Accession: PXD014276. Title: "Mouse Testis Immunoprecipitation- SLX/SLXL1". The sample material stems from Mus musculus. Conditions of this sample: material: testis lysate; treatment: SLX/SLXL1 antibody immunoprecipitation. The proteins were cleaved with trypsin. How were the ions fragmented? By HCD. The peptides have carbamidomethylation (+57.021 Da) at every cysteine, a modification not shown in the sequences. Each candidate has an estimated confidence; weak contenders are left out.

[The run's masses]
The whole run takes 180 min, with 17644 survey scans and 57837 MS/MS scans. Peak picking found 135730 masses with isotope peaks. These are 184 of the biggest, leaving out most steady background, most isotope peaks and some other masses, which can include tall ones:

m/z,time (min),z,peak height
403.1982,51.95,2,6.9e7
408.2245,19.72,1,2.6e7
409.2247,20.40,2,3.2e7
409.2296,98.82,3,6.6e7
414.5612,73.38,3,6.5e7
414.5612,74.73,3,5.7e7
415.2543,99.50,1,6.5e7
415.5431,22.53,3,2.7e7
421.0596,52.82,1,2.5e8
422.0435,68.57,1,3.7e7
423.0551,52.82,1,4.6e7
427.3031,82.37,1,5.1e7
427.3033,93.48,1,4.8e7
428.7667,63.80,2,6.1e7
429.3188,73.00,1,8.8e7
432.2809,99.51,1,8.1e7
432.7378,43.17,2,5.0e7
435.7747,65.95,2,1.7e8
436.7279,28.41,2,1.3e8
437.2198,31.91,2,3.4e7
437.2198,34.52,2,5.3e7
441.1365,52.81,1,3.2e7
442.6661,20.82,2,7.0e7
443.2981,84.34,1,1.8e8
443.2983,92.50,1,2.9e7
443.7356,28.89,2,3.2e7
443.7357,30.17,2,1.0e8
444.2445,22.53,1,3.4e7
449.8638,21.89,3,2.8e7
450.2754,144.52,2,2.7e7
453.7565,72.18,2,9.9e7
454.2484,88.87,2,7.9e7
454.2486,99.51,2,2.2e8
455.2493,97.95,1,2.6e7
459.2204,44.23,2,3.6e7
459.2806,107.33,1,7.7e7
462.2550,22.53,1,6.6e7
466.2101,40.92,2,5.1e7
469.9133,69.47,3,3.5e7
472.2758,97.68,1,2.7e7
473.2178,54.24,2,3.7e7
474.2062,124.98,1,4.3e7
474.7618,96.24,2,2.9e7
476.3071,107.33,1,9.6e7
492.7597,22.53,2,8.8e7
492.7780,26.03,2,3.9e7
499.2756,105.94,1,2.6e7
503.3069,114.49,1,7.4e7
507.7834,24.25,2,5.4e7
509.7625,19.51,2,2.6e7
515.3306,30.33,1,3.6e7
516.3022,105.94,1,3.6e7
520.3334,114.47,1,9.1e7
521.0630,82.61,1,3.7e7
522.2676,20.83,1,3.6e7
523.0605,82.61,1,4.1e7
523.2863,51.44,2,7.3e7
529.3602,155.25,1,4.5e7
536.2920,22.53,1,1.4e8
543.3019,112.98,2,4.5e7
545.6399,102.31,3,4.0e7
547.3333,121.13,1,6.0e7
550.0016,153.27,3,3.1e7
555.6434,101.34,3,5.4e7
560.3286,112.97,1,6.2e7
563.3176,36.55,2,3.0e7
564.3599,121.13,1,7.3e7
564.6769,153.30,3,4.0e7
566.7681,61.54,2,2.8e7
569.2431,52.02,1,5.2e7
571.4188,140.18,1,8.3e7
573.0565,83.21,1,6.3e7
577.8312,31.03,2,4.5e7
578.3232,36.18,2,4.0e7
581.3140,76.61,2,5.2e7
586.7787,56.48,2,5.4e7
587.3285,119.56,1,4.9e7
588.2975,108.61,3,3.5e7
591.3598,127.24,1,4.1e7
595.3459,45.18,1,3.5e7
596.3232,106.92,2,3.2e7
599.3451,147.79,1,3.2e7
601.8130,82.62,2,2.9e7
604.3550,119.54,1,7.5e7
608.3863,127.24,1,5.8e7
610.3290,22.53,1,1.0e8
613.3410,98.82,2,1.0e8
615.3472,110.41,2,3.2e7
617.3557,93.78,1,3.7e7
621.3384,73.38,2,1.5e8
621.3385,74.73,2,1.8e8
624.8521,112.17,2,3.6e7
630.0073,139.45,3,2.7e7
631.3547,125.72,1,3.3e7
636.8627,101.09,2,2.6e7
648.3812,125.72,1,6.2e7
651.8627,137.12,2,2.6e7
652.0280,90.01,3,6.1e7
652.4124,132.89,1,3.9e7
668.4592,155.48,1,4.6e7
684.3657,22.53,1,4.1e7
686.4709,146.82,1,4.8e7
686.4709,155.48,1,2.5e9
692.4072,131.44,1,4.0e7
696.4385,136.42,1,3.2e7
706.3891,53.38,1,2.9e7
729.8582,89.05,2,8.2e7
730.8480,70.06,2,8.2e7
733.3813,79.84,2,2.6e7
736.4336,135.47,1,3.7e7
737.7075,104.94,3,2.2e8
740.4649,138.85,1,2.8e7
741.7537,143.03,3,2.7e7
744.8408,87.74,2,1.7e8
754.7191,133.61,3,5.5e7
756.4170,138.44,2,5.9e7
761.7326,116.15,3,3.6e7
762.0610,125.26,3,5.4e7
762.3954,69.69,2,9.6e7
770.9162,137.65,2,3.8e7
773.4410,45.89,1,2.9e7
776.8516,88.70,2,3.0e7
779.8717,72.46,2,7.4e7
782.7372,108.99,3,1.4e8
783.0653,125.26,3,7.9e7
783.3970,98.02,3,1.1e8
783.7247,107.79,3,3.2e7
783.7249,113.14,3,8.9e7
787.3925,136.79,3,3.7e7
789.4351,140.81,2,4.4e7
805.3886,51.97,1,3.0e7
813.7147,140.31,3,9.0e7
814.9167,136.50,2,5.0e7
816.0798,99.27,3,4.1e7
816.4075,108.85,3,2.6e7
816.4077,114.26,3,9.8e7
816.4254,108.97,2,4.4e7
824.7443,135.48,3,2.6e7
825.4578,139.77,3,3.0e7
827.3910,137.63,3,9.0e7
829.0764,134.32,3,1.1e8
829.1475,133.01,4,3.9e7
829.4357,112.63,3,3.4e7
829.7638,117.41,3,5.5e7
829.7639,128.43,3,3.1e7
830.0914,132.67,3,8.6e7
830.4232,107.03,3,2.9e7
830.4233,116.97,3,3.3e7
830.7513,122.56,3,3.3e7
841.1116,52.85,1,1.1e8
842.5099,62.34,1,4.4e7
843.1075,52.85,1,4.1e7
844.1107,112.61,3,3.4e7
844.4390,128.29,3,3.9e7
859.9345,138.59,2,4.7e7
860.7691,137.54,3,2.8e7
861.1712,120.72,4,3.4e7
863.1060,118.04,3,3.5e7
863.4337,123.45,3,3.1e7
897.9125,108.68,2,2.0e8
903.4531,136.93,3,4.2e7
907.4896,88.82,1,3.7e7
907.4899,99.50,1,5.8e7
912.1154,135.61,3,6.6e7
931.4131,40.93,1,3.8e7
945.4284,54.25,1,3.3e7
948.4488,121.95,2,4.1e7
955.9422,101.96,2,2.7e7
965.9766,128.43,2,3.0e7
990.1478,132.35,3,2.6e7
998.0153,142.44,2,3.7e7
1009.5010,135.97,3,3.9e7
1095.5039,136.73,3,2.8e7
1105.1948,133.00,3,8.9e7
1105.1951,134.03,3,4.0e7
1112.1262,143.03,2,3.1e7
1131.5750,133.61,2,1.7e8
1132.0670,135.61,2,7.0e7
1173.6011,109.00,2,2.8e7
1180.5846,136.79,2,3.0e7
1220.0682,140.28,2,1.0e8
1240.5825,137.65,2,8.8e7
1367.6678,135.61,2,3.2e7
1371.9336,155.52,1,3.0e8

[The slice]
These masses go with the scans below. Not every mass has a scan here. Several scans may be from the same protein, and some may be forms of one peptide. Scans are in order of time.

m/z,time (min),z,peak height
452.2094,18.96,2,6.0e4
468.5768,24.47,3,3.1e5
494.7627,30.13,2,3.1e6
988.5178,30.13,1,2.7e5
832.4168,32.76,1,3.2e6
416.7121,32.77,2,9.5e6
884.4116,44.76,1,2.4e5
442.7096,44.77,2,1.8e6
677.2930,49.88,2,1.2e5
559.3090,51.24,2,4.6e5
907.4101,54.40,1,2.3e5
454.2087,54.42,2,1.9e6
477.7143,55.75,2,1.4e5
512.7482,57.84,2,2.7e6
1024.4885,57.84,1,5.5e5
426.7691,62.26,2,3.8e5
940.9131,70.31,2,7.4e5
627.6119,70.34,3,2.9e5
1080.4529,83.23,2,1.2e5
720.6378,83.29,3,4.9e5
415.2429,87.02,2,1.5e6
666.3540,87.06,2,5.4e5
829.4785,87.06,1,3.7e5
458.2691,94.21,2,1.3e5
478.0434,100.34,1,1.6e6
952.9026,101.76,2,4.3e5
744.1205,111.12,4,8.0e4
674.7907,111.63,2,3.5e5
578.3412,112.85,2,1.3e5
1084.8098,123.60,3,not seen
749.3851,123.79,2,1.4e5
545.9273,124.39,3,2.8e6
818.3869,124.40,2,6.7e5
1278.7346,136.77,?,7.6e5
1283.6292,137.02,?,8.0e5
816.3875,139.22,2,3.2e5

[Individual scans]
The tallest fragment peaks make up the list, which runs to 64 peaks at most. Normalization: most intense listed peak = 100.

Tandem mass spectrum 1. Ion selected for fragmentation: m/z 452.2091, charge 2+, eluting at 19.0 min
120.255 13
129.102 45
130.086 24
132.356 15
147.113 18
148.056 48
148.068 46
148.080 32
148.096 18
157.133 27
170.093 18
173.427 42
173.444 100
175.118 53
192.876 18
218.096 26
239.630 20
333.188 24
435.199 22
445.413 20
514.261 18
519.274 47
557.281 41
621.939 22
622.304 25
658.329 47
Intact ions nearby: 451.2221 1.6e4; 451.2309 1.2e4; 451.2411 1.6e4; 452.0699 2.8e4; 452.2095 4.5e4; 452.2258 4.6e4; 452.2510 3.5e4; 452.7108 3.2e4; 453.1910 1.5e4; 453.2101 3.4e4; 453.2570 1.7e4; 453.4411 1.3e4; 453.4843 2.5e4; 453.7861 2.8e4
Shortlist:
1. NMTSHSAR | very likely
Peak annotations:
120.255 13 unknown
129.102 45 unknown
130.086 24 unknown
132.356 15 unknown
147.113 18 unknown
148.056 48 unknown
148.068 46 unknown
148.080 32 unknown
148.096 18 unknown
157.133 27 unknown
170.093 18 unknown
173.427 42 unknown
173.444 100 unknown
175.118 53 y1
192.876 18 unknown
218.096 26 a2
239.630 20 unknown
333.188 24 y3
435.199 22 unknown
445.413 20 unknown
514.261 18 unknown
519.274 47 unknown
557.281 41 y5
621.939 22 unknown
622.304 25 unknown
658.329 47 y6

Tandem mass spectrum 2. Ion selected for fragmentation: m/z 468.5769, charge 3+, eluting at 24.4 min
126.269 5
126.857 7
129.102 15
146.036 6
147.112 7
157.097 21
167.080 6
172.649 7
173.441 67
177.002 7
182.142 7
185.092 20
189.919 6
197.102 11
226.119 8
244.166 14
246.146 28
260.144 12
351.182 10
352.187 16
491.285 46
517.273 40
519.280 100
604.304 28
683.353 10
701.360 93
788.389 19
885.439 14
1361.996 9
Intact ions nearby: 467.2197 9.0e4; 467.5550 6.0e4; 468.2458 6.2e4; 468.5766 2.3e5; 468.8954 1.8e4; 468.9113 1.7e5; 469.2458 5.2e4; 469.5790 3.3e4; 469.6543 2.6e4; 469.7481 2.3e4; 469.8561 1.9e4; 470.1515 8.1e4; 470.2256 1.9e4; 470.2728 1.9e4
Shortlist:
1. GRPAHPSPSPTGSR | very likely
Peak annotations:
126.269 5 unknown
126.857 7 unknown
129.102 15 unknown
146.036 6 unknown
147.112 7 unknown
157.097 21 internal PS-CO
167.080 6 internal PS-H2O
172.649 7 unknown
173.441 67 unknown
177.002 7 unknown
182.142 7 unknown
185.092 20 internal PS
189.919 6 unknown
197.102 11 b2-NH3
226.119 8 unknown
244.166 14 unknown
246.146 28 unknown
260.144 12 b5²⁺
351.182 10 y7²⁺
352.187 16 b7²⁺
491.285 46 a5
517.273 40 y5
519.280 100 b5
604.304 28 y6
683.353 10 y7-H2O
701.360 93 y7
788.389 19 y8
885.439 14 y9
1361.996 9 unknown

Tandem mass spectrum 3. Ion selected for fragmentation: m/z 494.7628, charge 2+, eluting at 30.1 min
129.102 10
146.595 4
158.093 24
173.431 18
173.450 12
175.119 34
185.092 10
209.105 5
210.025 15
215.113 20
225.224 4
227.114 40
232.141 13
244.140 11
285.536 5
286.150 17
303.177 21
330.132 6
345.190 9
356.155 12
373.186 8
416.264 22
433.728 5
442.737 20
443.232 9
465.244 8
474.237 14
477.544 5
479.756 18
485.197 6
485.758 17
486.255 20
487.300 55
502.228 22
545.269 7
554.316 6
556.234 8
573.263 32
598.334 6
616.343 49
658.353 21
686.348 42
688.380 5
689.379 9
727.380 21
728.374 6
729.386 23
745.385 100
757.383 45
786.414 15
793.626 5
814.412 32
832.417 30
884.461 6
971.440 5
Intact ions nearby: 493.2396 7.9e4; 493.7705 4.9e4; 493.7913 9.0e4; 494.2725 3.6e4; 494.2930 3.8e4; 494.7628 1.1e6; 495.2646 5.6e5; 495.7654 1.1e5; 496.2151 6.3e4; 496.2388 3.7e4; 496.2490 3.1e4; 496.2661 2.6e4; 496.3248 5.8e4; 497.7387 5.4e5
Shortlist:
1. SREEALAGR | near certain
Peak annotations:
129.102 10 unknown
146.595 4 unknown
158.093 24 y1-NH3
173.431 18 unknown
173.450 12 unknown
175.119 34 y1
185.092 10 unknown
209.105 5 unknown
210.025 15 unknown
215.113 20 y2-NH3
225.224 4 unknown
227.114 40 b2-NH3
232.141 13 y2
244.140 11 b2
285.536 5 unknown
286.150 17 y3-NH3
303.177 21 y3
330.132 6 internal EEA
345.190 9 a3
356.155 12 b3-NH3
373.186 8 b3
416.264 22 y4
433.728 5 unknown
442.737 20 y8-NH3²⁺
443.232 9 unknown
465.244 8 unknown
474.237 14 unknown
477.544 5 unknown
479.756 18 unknown
485.197 6 b4-NH3
485.758 17 precursor-H2O²⁺
486.255 20 precursor-NH3²⁺
487.300 55 y5
502.228 22 b4
545.269 7 a5
554.316 6 unknown
556.234 8 b5-NH3
573.263 32 b5
598.334 6 y6-H2O
616.343 49 y6
658.353 21 a6
686.348 42 b6
688.380 5 unknown
689.379 9 unknown
727.380 21 y7-H2O
728.374 6 unknown
729.386 23 a7
745.385 100 y7
757.383 45 b7
786.414 15 a8
793.626 5 unknown
814.412 32 b8
832.417 30 unknown
884.461 6 y8-NH3
971.440 5 unknown

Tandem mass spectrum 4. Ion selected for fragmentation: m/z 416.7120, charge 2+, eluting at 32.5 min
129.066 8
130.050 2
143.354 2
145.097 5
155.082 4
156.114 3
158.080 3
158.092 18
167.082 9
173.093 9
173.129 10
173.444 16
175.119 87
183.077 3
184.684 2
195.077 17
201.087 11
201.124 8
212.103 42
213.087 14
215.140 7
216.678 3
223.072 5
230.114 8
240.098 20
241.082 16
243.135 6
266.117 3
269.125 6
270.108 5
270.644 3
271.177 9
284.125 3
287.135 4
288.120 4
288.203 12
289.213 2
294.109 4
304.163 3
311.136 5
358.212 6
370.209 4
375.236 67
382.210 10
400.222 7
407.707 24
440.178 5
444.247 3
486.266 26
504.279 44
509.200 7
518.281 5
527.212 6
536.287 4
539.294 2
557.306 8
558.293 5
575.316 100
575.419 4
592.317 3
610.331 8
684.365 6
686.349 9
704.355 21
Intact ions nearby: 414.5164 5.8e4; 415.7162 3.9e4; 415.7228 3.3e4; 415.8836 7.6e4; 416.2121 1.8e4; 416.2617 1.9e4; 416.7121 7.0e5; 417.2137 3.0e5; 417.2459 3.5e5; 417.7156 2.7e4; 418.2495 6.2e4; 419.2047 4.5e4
Shortlist:
1. QEAESLR | near certain
Peak annotations:
129.066 8 unknown
130.050 2 unknown
143.354 2 unknown
145.097 5 unknown
155.082 4 unknown
156.114 3 unknown
158.080 3 unknown
158.092 18 y1-NH3
167.082 9 unknown
173.093 9 internal EA-CO
173.129 10 internal SL-CO
173.444 16 unknown
175.119 87 y1
183.077 3 internal EA-H2O
184.684 2 unknown
195.077 17 unknown
201.087 11 internal EA
201.124 8 internal SL
212.103 42 unknown
213.087 14 unknown
215.140 7 unknown
216.678 3 unknown
223.072 5 unknown
230.114 8 a2
240.098 20 b2-H2O
241.082 16 b2-NH3
243.135 6 unknown
266.117 3 unknown
269.125 6 unknown
270.108 5 internal AES-H2O
270.644 3 unknown
271.177 9 y2-NH3
284.125 3 unknown
287.135 4 unknown
288.120 4 internal AES
288.203 12 y2
289.213 2 unknown
294.109 4 unknown
304.163 3 unknown
311.136 5 b3-H2O
358.212 6 y3-NH3
370.209 4 unknown
375.236 67 y3
382.210 10 unknown
400.222 7 unknown
407.707 24 precursor-H2O²⁺
440.178 5 b4-H2O
444.247 3 unknown
486.266 26 y4-H2O
504.279 44 y4
509.200 7 unknown
518.281 5 unknown
527.212 6 b5-H2O
536.287 4 unknown
539.294 2 unknown
557.306 8 y5-H2O
558.293 5 y5-NH3
575.316 100 y5
575.419 4 unknown
592.317 3 unknown
610.331 8 unknown
684.365 6 unknown
686.349 9 y6-H2O
704.355 21 y6

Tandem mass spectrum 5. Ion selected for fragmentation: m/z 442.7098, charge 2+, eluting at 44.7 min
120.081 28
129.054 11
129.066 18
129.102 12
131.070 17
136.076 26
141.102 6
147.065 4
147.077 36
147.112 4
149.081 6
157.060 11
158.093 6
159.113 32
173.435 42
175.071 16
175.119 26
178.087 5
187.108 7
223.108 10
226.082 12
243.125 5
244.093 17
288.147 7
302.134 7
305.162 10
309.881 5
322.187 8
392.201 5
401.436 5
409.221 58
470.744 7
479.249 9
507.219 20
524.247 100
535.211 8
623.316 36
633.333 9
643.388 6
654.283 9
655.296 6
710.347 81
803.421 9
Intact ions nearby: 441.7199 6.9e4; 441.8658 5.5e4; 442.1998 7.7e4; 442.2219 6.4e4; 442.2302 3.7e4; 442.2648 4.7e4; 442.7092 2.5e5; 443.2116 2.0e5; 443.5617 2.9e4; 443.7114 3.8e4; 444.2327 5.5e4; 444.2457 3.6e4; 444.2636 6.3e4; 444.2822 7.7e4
Shortlist:
1. SSSVDSFR | near certain
Peak annotations:
120.081 28 F immonium
129.054 11 unknown
129.066 18 unknown
129.102 12 unknown
131.070 17 unknown
136.076 26 unknown
141.102 6 unknown
147.065 4 unknown
147.077 36 a2
147.112 4 unknown
149.081 6 unknown
157.060 11 b2-H2O
158.093 6 y1-NH3
159.113 32 internal SV-CO
173.435 42 unknown
175.071 16 b2
175.119 26 y1
178.087 5 unknown
187.108 7 internal SV
223.108 10 unknown
226.082 12 unknown
243.125 5 unknown
244.093 17 b3-H2O
288.147 7 unknown
302.134 7 internal SVD
305.162 10 y2-NH3
309.881 5 unknown
322.187 8 y2
392.201 5 unknown
401.436 5 unknown
409.221 58 y3
470.744 7 unknown
479.249 9 unknown
507.219 20 y4-NH3
524.247 100 y4
535.211 8 unknown
623.316 36 y5
633.333 9 unknown
643.388 6 unknown
654.283 9 unknown
655.296 6 unknown
710.347 81 y6
803.421 9 unknown

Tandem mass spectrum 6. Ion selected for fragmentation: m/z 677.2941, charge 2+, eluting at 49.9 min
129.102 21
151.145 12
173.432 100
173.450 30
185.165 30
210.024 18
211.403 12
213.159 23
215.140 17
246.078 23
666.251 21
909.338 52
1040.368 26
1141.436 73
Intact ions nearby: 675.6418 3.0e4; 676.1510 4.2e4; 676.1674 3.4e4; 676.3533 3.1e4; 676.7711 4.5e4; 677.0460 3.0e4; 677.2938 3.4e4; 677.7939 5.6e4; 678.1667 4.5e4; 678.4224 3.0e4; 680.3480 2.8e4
Shortlist:
1. IVTMNEDCSER | very likely
Peak annotations:
129.102 21 unknown
151.145 12 unknown
173.432 100 unknown
173.450 30 unknown
185.165 30 a2
210.024 18 unknown
211.403 12 unknown
213.159 23 b2
215.140 17 unknown
246.078 23 unknown
666.251 21 y5
909.338 52 y7
1040.368 26 y8
1141.436 73 y9

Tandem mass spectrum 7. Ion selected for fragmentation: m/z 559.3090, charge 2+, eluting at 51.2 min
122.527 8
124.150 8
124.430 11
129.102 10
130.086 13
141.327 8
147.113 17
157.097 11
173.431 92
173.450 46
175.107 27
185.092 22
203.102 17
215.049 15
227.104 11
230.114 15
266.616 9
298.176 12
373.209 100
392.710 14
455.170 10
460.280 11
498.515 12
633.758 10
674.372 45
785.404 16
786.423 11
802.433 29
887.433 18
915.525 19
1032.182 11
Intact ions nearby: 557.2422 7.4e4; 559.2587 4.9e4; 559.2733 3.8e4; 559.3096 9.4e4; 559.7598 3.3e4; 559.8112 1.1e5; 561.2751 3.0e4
Shortlist:
1. TTLQTTVPEK | near certain
Peak annotations:
122.527 8 unknown
124.150 8 unknown
124.430 11 unknown
129.102 10 y1-H2O
130.086 13 y1-NH3
141.327 8 unknown
147.113 17 y1
157.097 11 unknown
173.431 92 unknown
173.450 46 unknown
175.107 27 a2
185.092 22 b2-H2O
203.102 17 b2
215.049 15 unknown
227.104 11 internal PE
230.114 15 internal QT
266.616 9 unknown
298.176 12 b3-H2O
373.209 100 y3
392.710 14 y7-H2O²⁺
455.170 10 unknown
460.280 11 unknown
498.515 12 unknown
633.758 10 unknown
674.372 45 y6
785.404 16 y7-NH3
786.423 11 unknown
802.433 29 y7
887.433 18 unknown
915.525 19 y8
1032.182 11 unknown

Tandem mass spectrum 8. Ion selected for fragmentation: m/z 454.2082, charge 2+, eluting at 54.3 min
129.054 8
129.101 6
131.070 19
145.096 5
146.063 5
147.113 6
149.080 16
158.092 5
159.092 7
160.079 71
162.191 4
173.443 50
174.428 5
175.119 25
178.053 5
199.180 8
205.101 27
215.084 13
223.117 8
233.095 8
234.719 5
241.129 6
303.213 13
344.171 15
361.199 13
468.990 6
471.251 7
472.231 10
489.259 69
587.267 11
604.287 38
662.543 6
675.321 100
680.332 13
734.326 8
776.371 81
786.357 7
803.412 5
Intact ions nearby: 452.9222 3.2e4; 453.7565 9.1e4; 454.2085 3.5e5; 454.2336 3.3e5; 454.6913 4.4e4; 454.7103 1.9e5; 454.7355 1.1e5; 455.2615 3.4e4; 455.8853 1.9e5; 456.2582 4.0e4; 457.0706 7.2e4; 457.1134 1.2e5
Shortlist:
1. MTADQWR | near certain
Peak annotations:
129.054 8 unknown
129.101 6 unknown
131.070 19 unknown
145.096 5 unknown
146.063 5 unknown
147.113 6 unknown
149.080 16 unknown
158.092 5 y1-NH3
159.092 7 W immonium
160.079 71 unknown
162.191 4 unknown
173.443 50 unknown
174.428 5 unknown
175.119 25 y1
178.053 5 unknown
199.180 8 unknown
205.101 27 a2
215.084 13 b2-H2O
223.117 8 unknown
233.095 8 b2
234.719 5 unknown
241.129 6 unknown
303.213 13 unknown
344.171 15 y2-NH3
361.199 13 y2
468.990 6 unknown
471.251 7 unknown
472.231 10 y3-NH3
489.259 69 y3
587.267 11 y4-NH3
604.287 38 y4
662.543 6 unknown
675.321 100 y5
680.332 13 unknown
734.326 8 unknown
776.371 81 y6
786.357 7 unknown
803.412 5 unknown

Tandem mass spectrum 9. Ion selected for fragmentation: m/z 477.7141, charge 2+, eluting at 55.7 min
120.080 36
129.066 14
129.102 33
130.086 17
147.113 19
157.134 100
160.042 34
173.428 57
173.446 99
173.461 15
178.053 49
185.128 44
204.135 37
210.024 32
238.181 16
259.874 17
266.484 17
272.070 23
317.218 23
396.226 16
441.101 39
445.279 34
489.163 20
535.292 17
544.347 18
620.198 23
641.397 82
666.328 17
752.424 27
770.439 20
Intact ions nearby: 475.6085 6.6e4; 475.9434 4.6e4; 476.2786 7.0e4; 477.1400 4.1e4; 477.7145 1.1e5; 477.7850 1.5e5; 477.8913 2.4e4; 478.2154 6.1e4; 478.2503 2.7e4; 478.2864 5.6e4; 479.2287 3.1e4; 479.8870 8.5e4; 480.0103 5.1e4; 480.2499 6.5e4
Shortlist:
1. QCMSMLGK | near certain
Peak annotations:
120.080 36 unknown
129.066 14 unknown
129.102 33 y1-H2O
130.086 17 y1-NH3
147.113 19 y1
157.134 100 unknown
160.042 34 unknown
173.428 57 unknown
173.446 99 unknown
173.461 15 unknown
178.053 49 unknown
185.128 44 unknown
204.135 37 y2
210.024 32 unknown
238.181 16 unknown
259.874 17 unknown
266.484 17 unknown
272.070 23 b2-NH3
317.218 23 y3
396.226 16 unknown
441.101 39 unknown
445.279 34 unknown
489.163 20 b4-H2O
535.292 17 y5
544.347 18 unknown
620.198 23 b5-H2O
641.397 82 unknown
666.328 17 y6
752.424 27 unknown
770.439 20 unknown

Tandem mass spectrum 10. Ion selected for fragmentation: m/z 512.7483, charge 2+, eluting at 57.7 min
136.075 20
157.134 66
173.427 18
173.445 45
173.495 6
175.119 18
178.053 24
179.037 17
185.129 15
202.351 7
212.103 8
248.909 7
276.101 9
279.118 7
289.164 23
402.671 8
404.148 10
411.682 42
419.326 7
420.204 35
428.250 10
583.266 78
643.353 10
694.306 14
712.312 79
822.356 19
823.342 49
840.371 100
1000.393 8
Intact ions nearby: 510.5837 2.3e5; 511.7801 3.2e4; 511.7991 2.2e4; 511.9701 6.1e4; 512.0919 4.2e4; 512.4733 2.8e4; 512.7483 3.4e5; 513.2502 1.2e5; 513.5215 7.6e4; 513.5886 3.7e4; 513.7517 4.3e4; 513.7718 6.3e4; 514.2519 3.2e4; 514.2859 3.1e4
Shortlist:
1. ALQEYMNR | near certain
Peak annotations:
136.075 20 Y immonium
157.134 66 a2
173.427 18 unknown
173.445 45 unknown
173.495 6 unknown
175.119 18 y1
178.053 24 unknown
179.037 17 unknown
185.129 15 b2
202.351 7 unknown
212.103 8 unknown
248.909 7 unknown
276.101 9 unknown
279.118 7 unknown
289.164 23 y2
402.671 8 unknown
404.148 10 unknown
411.682 42 y6-H2O²⁺
419.326 7 unknown
420.204 35 y3
428.250 10 unknown
583.266 78 y4
643.353 10 unknown
694.306 14 y5-H2O
712.312 79 y5
822.356 19 y6-H2O
823.342 49 y6-NH3
840.371 100 y6
1000.393 8 unknown

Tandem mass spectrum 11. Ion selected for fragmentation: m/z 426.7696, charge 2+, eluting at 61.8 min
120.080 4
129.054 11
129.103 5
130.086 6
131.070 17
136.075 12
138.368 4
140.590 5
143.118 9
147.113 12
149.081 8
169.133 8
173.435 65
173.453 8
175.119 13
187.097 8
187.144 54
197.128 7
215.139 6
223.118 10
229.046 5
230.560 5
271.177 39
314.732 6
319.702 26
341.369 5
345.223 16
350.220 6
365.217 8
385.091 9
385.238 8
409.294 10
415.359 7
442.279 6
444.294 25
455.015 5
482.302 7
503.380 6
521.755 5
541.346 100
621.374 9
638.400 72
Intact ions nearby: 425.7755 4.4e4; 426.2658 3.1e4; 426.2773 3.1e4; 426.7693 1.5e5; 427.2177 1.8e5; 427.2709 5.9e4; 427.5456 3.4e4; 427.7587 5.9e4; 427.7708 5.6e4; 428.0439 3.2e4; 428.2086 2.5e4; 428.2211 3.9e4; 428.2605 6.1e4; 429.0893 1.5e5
Shortlist:
1. TLPPVAVR | near certain
Peak annotations:
120.080 4 unknown
129.054 11 unknown
129.103 5 unknown
130.086 6 unknown
131.070 17 unknown
136.075 12 unknown
138.368 4 unknown
140.590 5 unknown
143.118 9 unknown
147.113 12 unknown
149.081 8 unknown
169.133 8 unknown
173.435 65 unknown
173.453 8 unknown
175.119 13 y1
187.097 8 unknown
187.144 54 a2
197.128 7 b2-H2O
215.139 6 b2
223.118 10 unknown
229.046 5 unknown
230.560 5 unknown
271.177 39 y5²⁺
314.732 6 unknown
319.702 26 y6²⁺
341.369 5 unknown
345.223 16 y3
350.220 6 unknown
365.217 8 internal PPVA
385.091 9 unknown
385.238 8 unknown
409.294 10 unknown
415.359 7 unknown
442.279 6 unknown
444.294 25 y4
455.015 5 unknown
482.302 7 unknown
503.380 6 unknown
521.755 5 unknown
541.346 100 y5
621.374 9 y6-NH3
638.400 72 y6

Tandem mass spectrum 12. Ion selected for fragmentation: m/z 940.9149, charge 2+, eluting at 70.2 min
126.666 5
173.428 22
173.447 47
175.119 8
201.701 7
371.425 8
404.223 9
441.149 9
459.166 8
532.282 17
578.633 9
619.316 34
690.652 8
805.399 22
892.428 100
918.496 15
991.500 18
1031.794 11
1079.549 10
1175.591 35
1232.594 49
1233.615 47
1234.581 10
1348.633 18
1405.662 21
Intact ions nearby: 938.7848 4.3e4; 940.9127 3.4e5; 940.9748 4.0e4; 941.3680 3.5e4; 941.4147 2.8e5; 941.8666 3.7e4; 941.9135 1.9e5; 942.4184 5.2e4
Shortlist:
1. MGSGGSGDGPSVSWSQQTR | near certain
Peak annotations:
126.666 5 unknown
173.428 22 unknown
173.447 47 unknown
175.119 8 y1
201.701 7 unknown
371.425 8 unknown
404.223 9 y3
441.149 9 unknown
459.166 8 b6-H2O
532.282 17 y4
578.633 9 unknown
619.316 34 y5
690.652 8 unknown
805.399 22 y6
892.428 100 y7
918.496 15 unknown
991.500 18 y8
1031.794 11 unknown
1079.549 10 unknown
1175.591 35 y10
1232.594 49 y11
1233.615 47 unknown
1234.581 10 unknown
1348.633 18 unknown
1405.662 21 unknown

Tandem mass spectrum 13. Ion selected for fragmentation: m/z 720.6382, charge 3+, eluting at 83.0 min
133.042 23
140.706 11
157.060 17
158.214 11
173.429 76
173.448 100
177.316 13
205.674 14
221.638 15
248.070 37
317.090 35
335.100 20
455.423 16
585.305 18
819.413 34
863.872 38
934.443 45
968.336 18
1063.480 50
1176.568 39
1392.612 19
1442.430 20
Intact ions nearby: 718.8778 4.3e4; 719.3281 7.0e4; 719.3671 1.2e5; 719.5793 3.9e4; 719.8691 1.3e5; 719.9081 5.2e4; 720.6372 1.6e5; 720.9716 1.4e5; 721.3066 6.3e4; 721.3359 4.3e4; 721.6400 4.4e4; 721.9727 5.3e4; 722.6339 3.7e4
Shortlist:
1. CSSVSSCSELEDFSHSVSR | near certain
Peak annotations:
133.042 23 a1
140.706 11 unknown
157.060 17 unknown
158.214 11 unknown
173.429 76 unknown
173.448 100 unknown
177.316 13 unknown
205.674 14 unknown
221.638 15 unknown
248.070 37 b2
317.090 35 b3-H2O
335.100 20 b3
455.423 16 unknown
585.305 18 y5
819.413 34 y7
863.872 38 y15²⁺
934.443 45 y8
968.336 18 unknown
1063.480 50 y9
1176.568 39 y10
1392.612 19 unknown
1442.430 20 unknown

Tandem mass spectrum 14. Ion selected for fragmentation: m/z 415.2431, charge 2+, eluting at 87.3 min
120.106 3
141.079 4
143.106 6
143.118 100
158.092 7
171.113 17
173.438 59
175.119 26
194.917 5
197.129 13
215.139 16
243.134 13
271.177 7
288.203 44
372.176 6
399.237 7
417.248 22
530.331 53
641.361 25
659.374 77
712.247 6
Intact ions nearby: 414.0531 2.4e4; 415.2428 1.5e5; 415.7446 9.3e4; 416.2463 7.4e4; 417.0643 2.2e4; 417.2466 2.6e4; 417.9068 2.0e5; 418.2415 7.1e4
Shortlist:
1. GLELELR | near certain
Peak annotations:
120.106 3 unknown
141.079 4 unknown
143.106 6 unknown
143.118 100 a2
158.092 7 y1-NH3
171.113 17 b2
173.438 59 unknown
175.119 26 y1
194.917 5 unknown
197.129 13 unknown
215.139 16 internal LE-CO
243.134 13 internal LE
271.177 7 y2-NH3
288.203 44 y2
372.176 6 internal ELE
399.237 7 y3-H2O
417.248 22 y3
530.331 53 y4
641.361 25 y5-H2O
659.374 77 y5
712.247 6 unknown

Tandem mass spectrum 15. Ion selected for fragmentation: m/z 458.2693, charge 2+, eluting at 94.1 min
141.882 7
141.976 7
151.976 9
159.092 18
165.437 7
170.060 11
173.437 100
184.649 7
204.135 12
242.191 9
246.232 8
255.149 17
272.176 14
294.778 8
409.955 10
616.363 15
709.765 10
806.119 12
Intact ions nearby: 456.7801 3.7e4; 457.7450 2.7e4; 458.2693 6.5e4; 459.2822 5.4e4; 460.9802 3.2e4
Shortlist:
1. WLVLAEGK | very likely
Peak annotations:
141.882 7 unknown
141.976 7 unknown
151.976 9 unknown
159.092 18 W immonium
165.437 7 unknown
170.060 11 unknown
173.437 100 unknown
184.649 7 unknown
204.135 12 y2
242.191 9 unknown
246.232 8 unknown
255.149 17 unknown
272.176 14 a2
294.778 8 unknown
409.955 10 unknown
616.363 15 y6
709.765 10 unknown
806.119 12 unknown

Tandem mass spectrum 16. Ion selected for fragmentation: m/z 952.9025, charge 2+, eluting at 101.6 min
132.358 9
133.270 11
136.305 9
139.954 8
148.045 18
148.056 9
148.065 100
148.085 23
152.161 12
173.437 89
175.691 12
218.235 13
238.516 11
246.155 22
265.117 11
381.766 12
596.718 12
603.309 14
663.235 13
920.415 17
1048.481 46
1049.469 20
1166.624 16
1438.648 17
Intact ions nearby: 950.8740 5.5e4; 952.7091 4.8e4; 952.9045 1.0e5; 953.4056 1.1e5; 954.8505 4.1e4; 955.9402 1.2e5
Shortlist:
1. EYSSDFQGADMAEIDAR | very likely
Peak annotations:
132.358 9 unknown
133.270 11 unknown
136.305 9 unknown
139.954 8 unknown
148.045 18 unknown
148.056 9 unknown
148.065 100 unknown
148.085 23 unknown
152.161 12 unknown
173.437 89 unknown
175.691 12 unknown
218.235 13 unknown
238.516 11 unknown
246.155 22 y2
265.117 11 a2
381.766 12 unknown
596.718 12 unknown
603.309 14 y5
663.235 13 unknown
920.415 17 y8
1048.481 46 y10
1049.469 20 unknown
1166.624 16 unknown
1438.648 17 y13

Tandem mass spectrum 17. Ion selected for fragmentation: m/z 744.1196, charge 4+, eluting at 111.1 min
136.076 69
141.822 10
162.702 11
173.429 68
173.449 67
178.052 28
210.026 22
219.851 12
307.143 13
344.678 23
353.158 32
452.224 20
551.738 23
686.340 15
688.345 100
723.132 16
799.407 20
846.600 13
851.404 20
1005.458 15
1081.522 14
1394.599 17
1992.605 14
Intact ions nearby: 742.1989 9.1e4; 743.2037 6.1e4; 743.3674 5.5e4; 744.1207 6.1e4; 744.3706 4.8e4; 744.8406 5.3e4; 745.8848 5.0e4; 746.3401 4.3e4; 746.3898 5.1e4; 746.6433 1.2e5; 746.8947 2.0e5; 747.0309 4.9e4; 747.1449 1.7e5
Shortlist:
1. SQHVAYLLAFEEHPASTGALYPGNLCK | toss-up
Peak annotations:
136.076 69 Y immonium
141.822 10 unknown
162.702 11 unknown
173.429 68 unknown
173.449 67 unknown
178.052 28 unknown
210.026 22 unknown
219.851 12 unknown
307.143 13 y2
344.678 23 y6²⁺
353.158 32 b3
452.224 20 b4
551.738 23 unknown
686.340 15 b12-NH3²⁺
688.345 100 y6
723.132 16 unknown
799.407 20 b7
846.600 13 unknown
851.404 20 y7
1005.458 15 unknown
1081.522 14 unknown
1394.599 17 unknown
1992.605 14 unknown

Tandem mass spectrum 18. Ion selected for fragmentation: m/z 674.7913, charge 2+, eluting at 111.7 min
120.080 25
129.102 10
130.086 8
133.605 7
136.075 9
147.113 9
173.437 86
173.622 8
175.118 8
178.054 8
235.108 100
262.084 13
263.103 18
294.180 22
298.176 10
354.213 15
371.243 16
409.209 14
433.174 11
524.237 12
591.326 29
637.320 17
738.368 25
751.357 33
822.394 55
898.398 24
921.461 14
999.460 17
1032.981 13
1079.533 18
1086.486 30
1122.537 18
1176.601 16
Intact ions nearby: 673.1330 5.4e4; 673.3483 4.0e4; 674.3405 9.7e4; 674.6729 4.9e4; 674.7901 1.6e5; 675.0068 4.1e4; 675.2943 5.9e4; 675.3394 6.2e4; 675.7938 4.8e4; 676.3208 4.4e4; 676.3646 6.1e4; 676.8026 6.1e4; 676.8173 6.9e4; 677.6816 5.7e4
Shortlist:
1. DFSTCTLDDFK | near certain
Peak annotations:
120.080 25 F immonium
129.102 10 y1-H2O
130.086 8 y1-NH3
133.605 7 unknown
136.075 9 unknown
147.113 9 y1
173.437 86 unknown
173.622 8 unknown
175.118 8 unknown
178.054 8 unknown
235.108 100 a2
262.084 13 internal TC
263.103 18 b2
294.180 22 y2
298.176 10 unknown
354.213 15 unknown
371.243 16 unknown
409.209 14 y3
433.174 11 b4-H2O
524.237 12 y4
591.326 29 unknown
637.320 17 y5
738.368 25 y6
751.357 33 unknown
822.394 55 unknown
898.398 24 y7
921.461 14 unknown
999.460 17 unknown
1032.981 13 unknown
1079.533 18 unknown
1086.486 30 y9
1122.537 18 unknown
1176.601 16 unknown

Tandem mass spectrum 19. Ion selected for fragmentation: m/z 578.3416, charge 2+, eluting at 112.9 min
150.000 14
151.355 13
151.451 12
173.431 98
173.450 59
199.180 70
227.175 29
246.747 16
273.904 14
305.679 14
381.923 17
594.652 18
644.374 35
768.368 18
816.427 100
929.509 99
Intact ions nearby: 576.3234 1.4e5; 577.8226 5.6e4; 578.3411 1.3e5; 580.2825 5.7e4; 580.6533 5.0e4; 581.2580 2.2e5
Shortlist:
1. ILIGDLNELR | likely
Peak annotations:
150.000 14 unknown
151.355 13 unknown
151.451 12 unknown
173.431 98 unknown
173.450 59 unknown
199.180 70 a2
227.175 29 b2
246.747 16 unknown
273.904 14 unknown
305.679 14 unknown
381.923 17 unknown
594.652 18 unknown
644.374 35 y5
768.368 18 unknown
816.427 100 y7
929.509 99 y8

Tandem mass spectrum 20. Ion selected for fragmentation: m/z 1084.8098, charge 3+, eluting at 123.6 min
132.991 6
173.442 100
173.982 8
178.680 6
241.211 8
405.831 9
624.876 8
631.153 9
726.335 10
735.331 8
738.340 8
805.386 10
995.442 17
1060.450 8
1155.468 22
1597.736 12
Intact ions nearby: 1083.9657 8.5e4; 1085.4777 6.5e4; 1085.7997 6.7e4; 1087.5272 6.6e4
Shortlist:
1. TTYSNPADRDETFVNDGTICGPDMFCLR | toss-up
Peak annotations:
132.991 6 unknown
173.442 100 unknown
173.982 8 unknown
178.680 6 unknown
241.211 8 unknown
405.831 9 unknown
624.876 8 unknown
631.153 9 unknown
726.335 10 y5
735.331 8 b7
738.340 8 unknown
805.386 10 unknown
995.442 17 y8
1060.450 8 unknown
1155.468 22 y9
1597.736 12 b14

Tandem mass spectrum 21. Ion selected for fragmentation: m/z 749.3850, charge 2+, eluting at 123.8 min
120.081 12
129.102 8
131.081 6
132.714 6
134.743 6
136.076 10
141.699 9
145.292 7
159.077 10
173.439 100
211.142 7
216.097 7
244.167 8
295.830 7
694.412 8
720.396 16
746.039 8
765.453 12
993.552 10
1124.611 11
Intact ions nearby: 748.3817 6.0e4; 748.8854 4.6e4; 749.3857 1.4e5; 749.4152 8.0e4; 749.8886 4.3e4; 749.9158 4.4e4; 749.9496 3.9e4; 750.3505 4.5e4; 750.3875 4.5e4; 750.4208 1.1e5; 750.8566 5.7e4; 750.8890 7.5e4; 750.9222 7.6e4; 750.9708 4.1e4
Shortlist:
1. SASQMEVASFLLSK | very likely
Peak annotations:
120.081 12 F immonium
129.102 8 y1-H2O
131.081 6 a2
132.714 6 unknown
134.743 6 unknown
136.076 10 unknown
141.699 9 unknown
145.292 7 unknown
159.077 10 b2
173.439 100 unknown
211.142 7 unknown
216.097 7 unknown
244.167 8 unknown
295.830 7 unknown
694.412 8 y6
720.396 16 unknown
746.039 8 unknown
765.453 12 y7
993.552 10 y9
1124.611 11 y10

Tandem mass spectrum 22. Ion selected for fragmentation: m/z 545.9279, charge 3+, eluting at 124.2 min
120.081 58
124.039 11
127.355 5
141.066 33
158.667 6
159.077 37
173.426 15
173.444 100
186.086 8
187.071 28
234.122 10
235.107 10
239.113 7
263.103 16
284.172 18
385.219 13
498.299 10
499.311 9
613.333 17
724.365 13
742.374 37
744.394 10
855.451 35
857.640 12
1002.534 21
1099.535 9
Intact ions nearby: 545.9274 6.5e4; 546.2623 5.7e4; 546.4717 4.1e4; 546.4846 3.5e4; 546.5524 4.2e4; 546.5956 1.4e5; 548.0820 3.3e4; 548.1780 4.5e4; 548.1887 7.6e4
Shortlist:
1. GEFDANFIEDLTHK | near certain
Peak annotations:
120.081 58 F immonium
124.039 11 unknown
127.355 5 unknown
141.066 33 unknown
158.667 6 unknown
159.077 37 a2
173.426 15 unknown
173.444 100 unknown
186.086 8 internal AN
187.071 28 b2
234.122 10 unknown
235.107 10 internal FD-CO
239.113 7 internal TH
263.103 16 internal FD
284.172 18 y2
385.219 13 y3
498.299 10 y4
499.311 9 unknown
613.333 17 y5
724.365 13 y6-H2O
742.374 37 y6
744.394 10 unknown
855.451 35 y7
857.640 12 unknown
1002.534 21 y8
1099.535 9 y9-NH3

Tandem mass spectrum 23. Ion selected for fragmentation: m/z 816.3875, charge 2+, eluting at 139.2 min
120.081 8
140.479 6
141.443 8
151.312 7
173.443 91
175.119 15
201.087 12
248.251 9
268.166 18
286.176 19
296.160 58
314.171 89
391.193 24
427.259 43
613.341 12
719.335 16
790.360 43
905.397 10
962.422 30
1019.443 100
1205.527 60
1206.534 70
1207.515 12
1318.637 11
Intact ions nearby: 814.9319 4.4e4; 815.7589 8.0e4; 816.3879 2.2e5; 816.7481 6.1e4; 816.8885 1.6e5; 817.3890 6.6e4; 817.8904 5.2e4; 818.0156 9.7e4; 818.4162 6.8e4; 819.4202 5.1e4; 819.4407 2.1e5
Shortlist:
1. [+42.0106]-ASLLWGGDAGAAESER | near certain
Peak annotations:
120.081 8 unknown
140.479 6 unknown
141.443 8 unknown
151.312 7 unknown
173.443 91 unknown
175.119 15 y1
201.087 12 b2
248.251 9 unknown
268.166 18 unknown
286.176 19 a3
296.160 58 b3-H2O
314.171 89 b3
391.193 24 y3
427.259 43 b4
613.341 12 b5
719.335 16 y7
790.360 43 y8
905.397 10 y9
962.422 30 y10
1019.443 100 y11
1205.527 60 y12
1206.534 70 y12 M+1
1207.515 12 unknown
1318.637 11 unknown

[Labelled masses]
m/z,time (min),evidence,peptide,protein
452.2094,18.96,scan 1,NMTSHSAR,Cdc20
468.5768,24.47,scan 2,GRPAHPSPSPTGSR,Ccdc61
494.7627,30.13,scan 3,SREEALAGR,Ccdc61
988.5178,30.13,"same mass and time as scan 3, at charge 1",SREEALAGR,Ccdc61
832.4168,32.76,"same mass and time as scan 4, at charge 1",QEAESLR,Ccdc61
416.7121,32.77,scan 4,QEAESLR,Ccdc61
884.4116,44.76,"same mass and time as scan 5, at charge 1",SSSVDSFR,Ccdc61
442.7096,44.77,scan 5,SSSVDSFR,Ccdc61
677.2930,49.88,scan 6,IVTMNEDCSER,Tsnaxip1
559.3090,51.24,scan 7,TTLQTTVPEK,Adam5
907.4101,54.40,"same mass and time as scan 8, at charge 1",MTADQWR,Ccdc61
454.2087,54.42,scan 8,MTADQWR,Ccdc61
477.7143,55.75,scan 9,QCMSMLGK,Adam5
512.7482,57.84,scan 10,ALQEYMNR,Ccdc61
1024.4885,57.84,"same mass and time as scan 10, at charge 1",ALQEYMNR,Ccdc61
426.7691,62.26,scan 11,TLPPVAVR,Ccdc61
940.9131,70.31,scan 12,MGSGGSGDGPSVSWSQQTR,Ccdc61
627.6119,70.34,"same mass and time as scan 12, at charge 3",MGSGGSGDGPSVSWSQQTR,Ccdc61
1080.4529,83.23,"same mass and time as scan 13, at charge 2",CSSVSSCSELEDFSHSVSR,Ccdc61
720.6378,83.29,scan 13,CSSVSSCSELEDFSHSVSR,Ccdc61
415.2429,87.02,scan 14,GLELELR,Ccdc61
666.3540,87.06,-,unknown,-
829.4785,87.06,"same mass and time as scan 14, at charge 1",GLELELR,Ccdc61
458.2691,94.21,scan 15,WLVLAEGK,Tsnaxip1
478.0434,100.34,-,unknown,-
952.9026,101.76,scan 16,EYSSDFQGADMAEIDAR,Ccdc61
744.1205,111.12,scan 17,SQHVAYLLAFEEHPASTGALYPGNLCK (uncertain),"Adam5, if the peptide is right"
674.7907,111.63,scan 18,DFSTCTLDDFK,Adam5
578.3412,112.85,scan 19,ILIGDLNELR (uncertain),"Tsnaxip1, if the peptide is right"
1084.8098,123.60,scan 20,TTYSNPADRDETFVNDGTICGPDMFCLR (uncertain),"Adam5, if the peptide is right"
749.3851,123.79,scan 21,SASQMEVASFLLSK,Cdc20
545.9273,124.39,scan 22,GEFDANFIEDLTHK,Ccdc61
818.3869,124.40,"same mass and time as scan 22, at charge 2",GEFDANFIEDLTHK,Ccdc61
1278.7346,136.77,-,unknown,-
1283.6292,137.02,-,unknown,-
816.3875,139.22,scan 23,[+42.0106]-ASLLWGGDAGAAESER,Ddx25

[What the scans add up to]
- Scans 1 and 21: 2 peptides of Cell division cycle protein 20 homolog (Cdc20, Q9JJ66). These scans cover residues 84-97 and 263-270 of its 499 residues.
- Scans 2, 3, 4, 5, 8, 10, 11, 12, 13, 14, 16 and 22: 12 peptides of Centrosomal protein CCDC61 (Ccdc61, Q3UJV1). These scans cover residues 37-57, 200-208, 212-218, 223-229, 283-290, 324-337, 369-387, 406-413, 416-434, 480-496 and 499-506 of its 511 residues.
- Scans 6 and 15: 2 peptides of Translin-associated factor X-interacting protein 1 (Tsnaxip1, Q99P25). These scans cover residues 169-179 and 383-390 of its 704 residues. Scan 19 may belong here too.
- Scans 7, 9 and 18: 3 peptides of Disintegrin and metalloproteinase domain-containing protein 5 (Adam5, Q3TTE0). These scans cover residues 23-32, 353-363 and 498-505 of its 751 residues. Scans 17 and 20 may belong here too.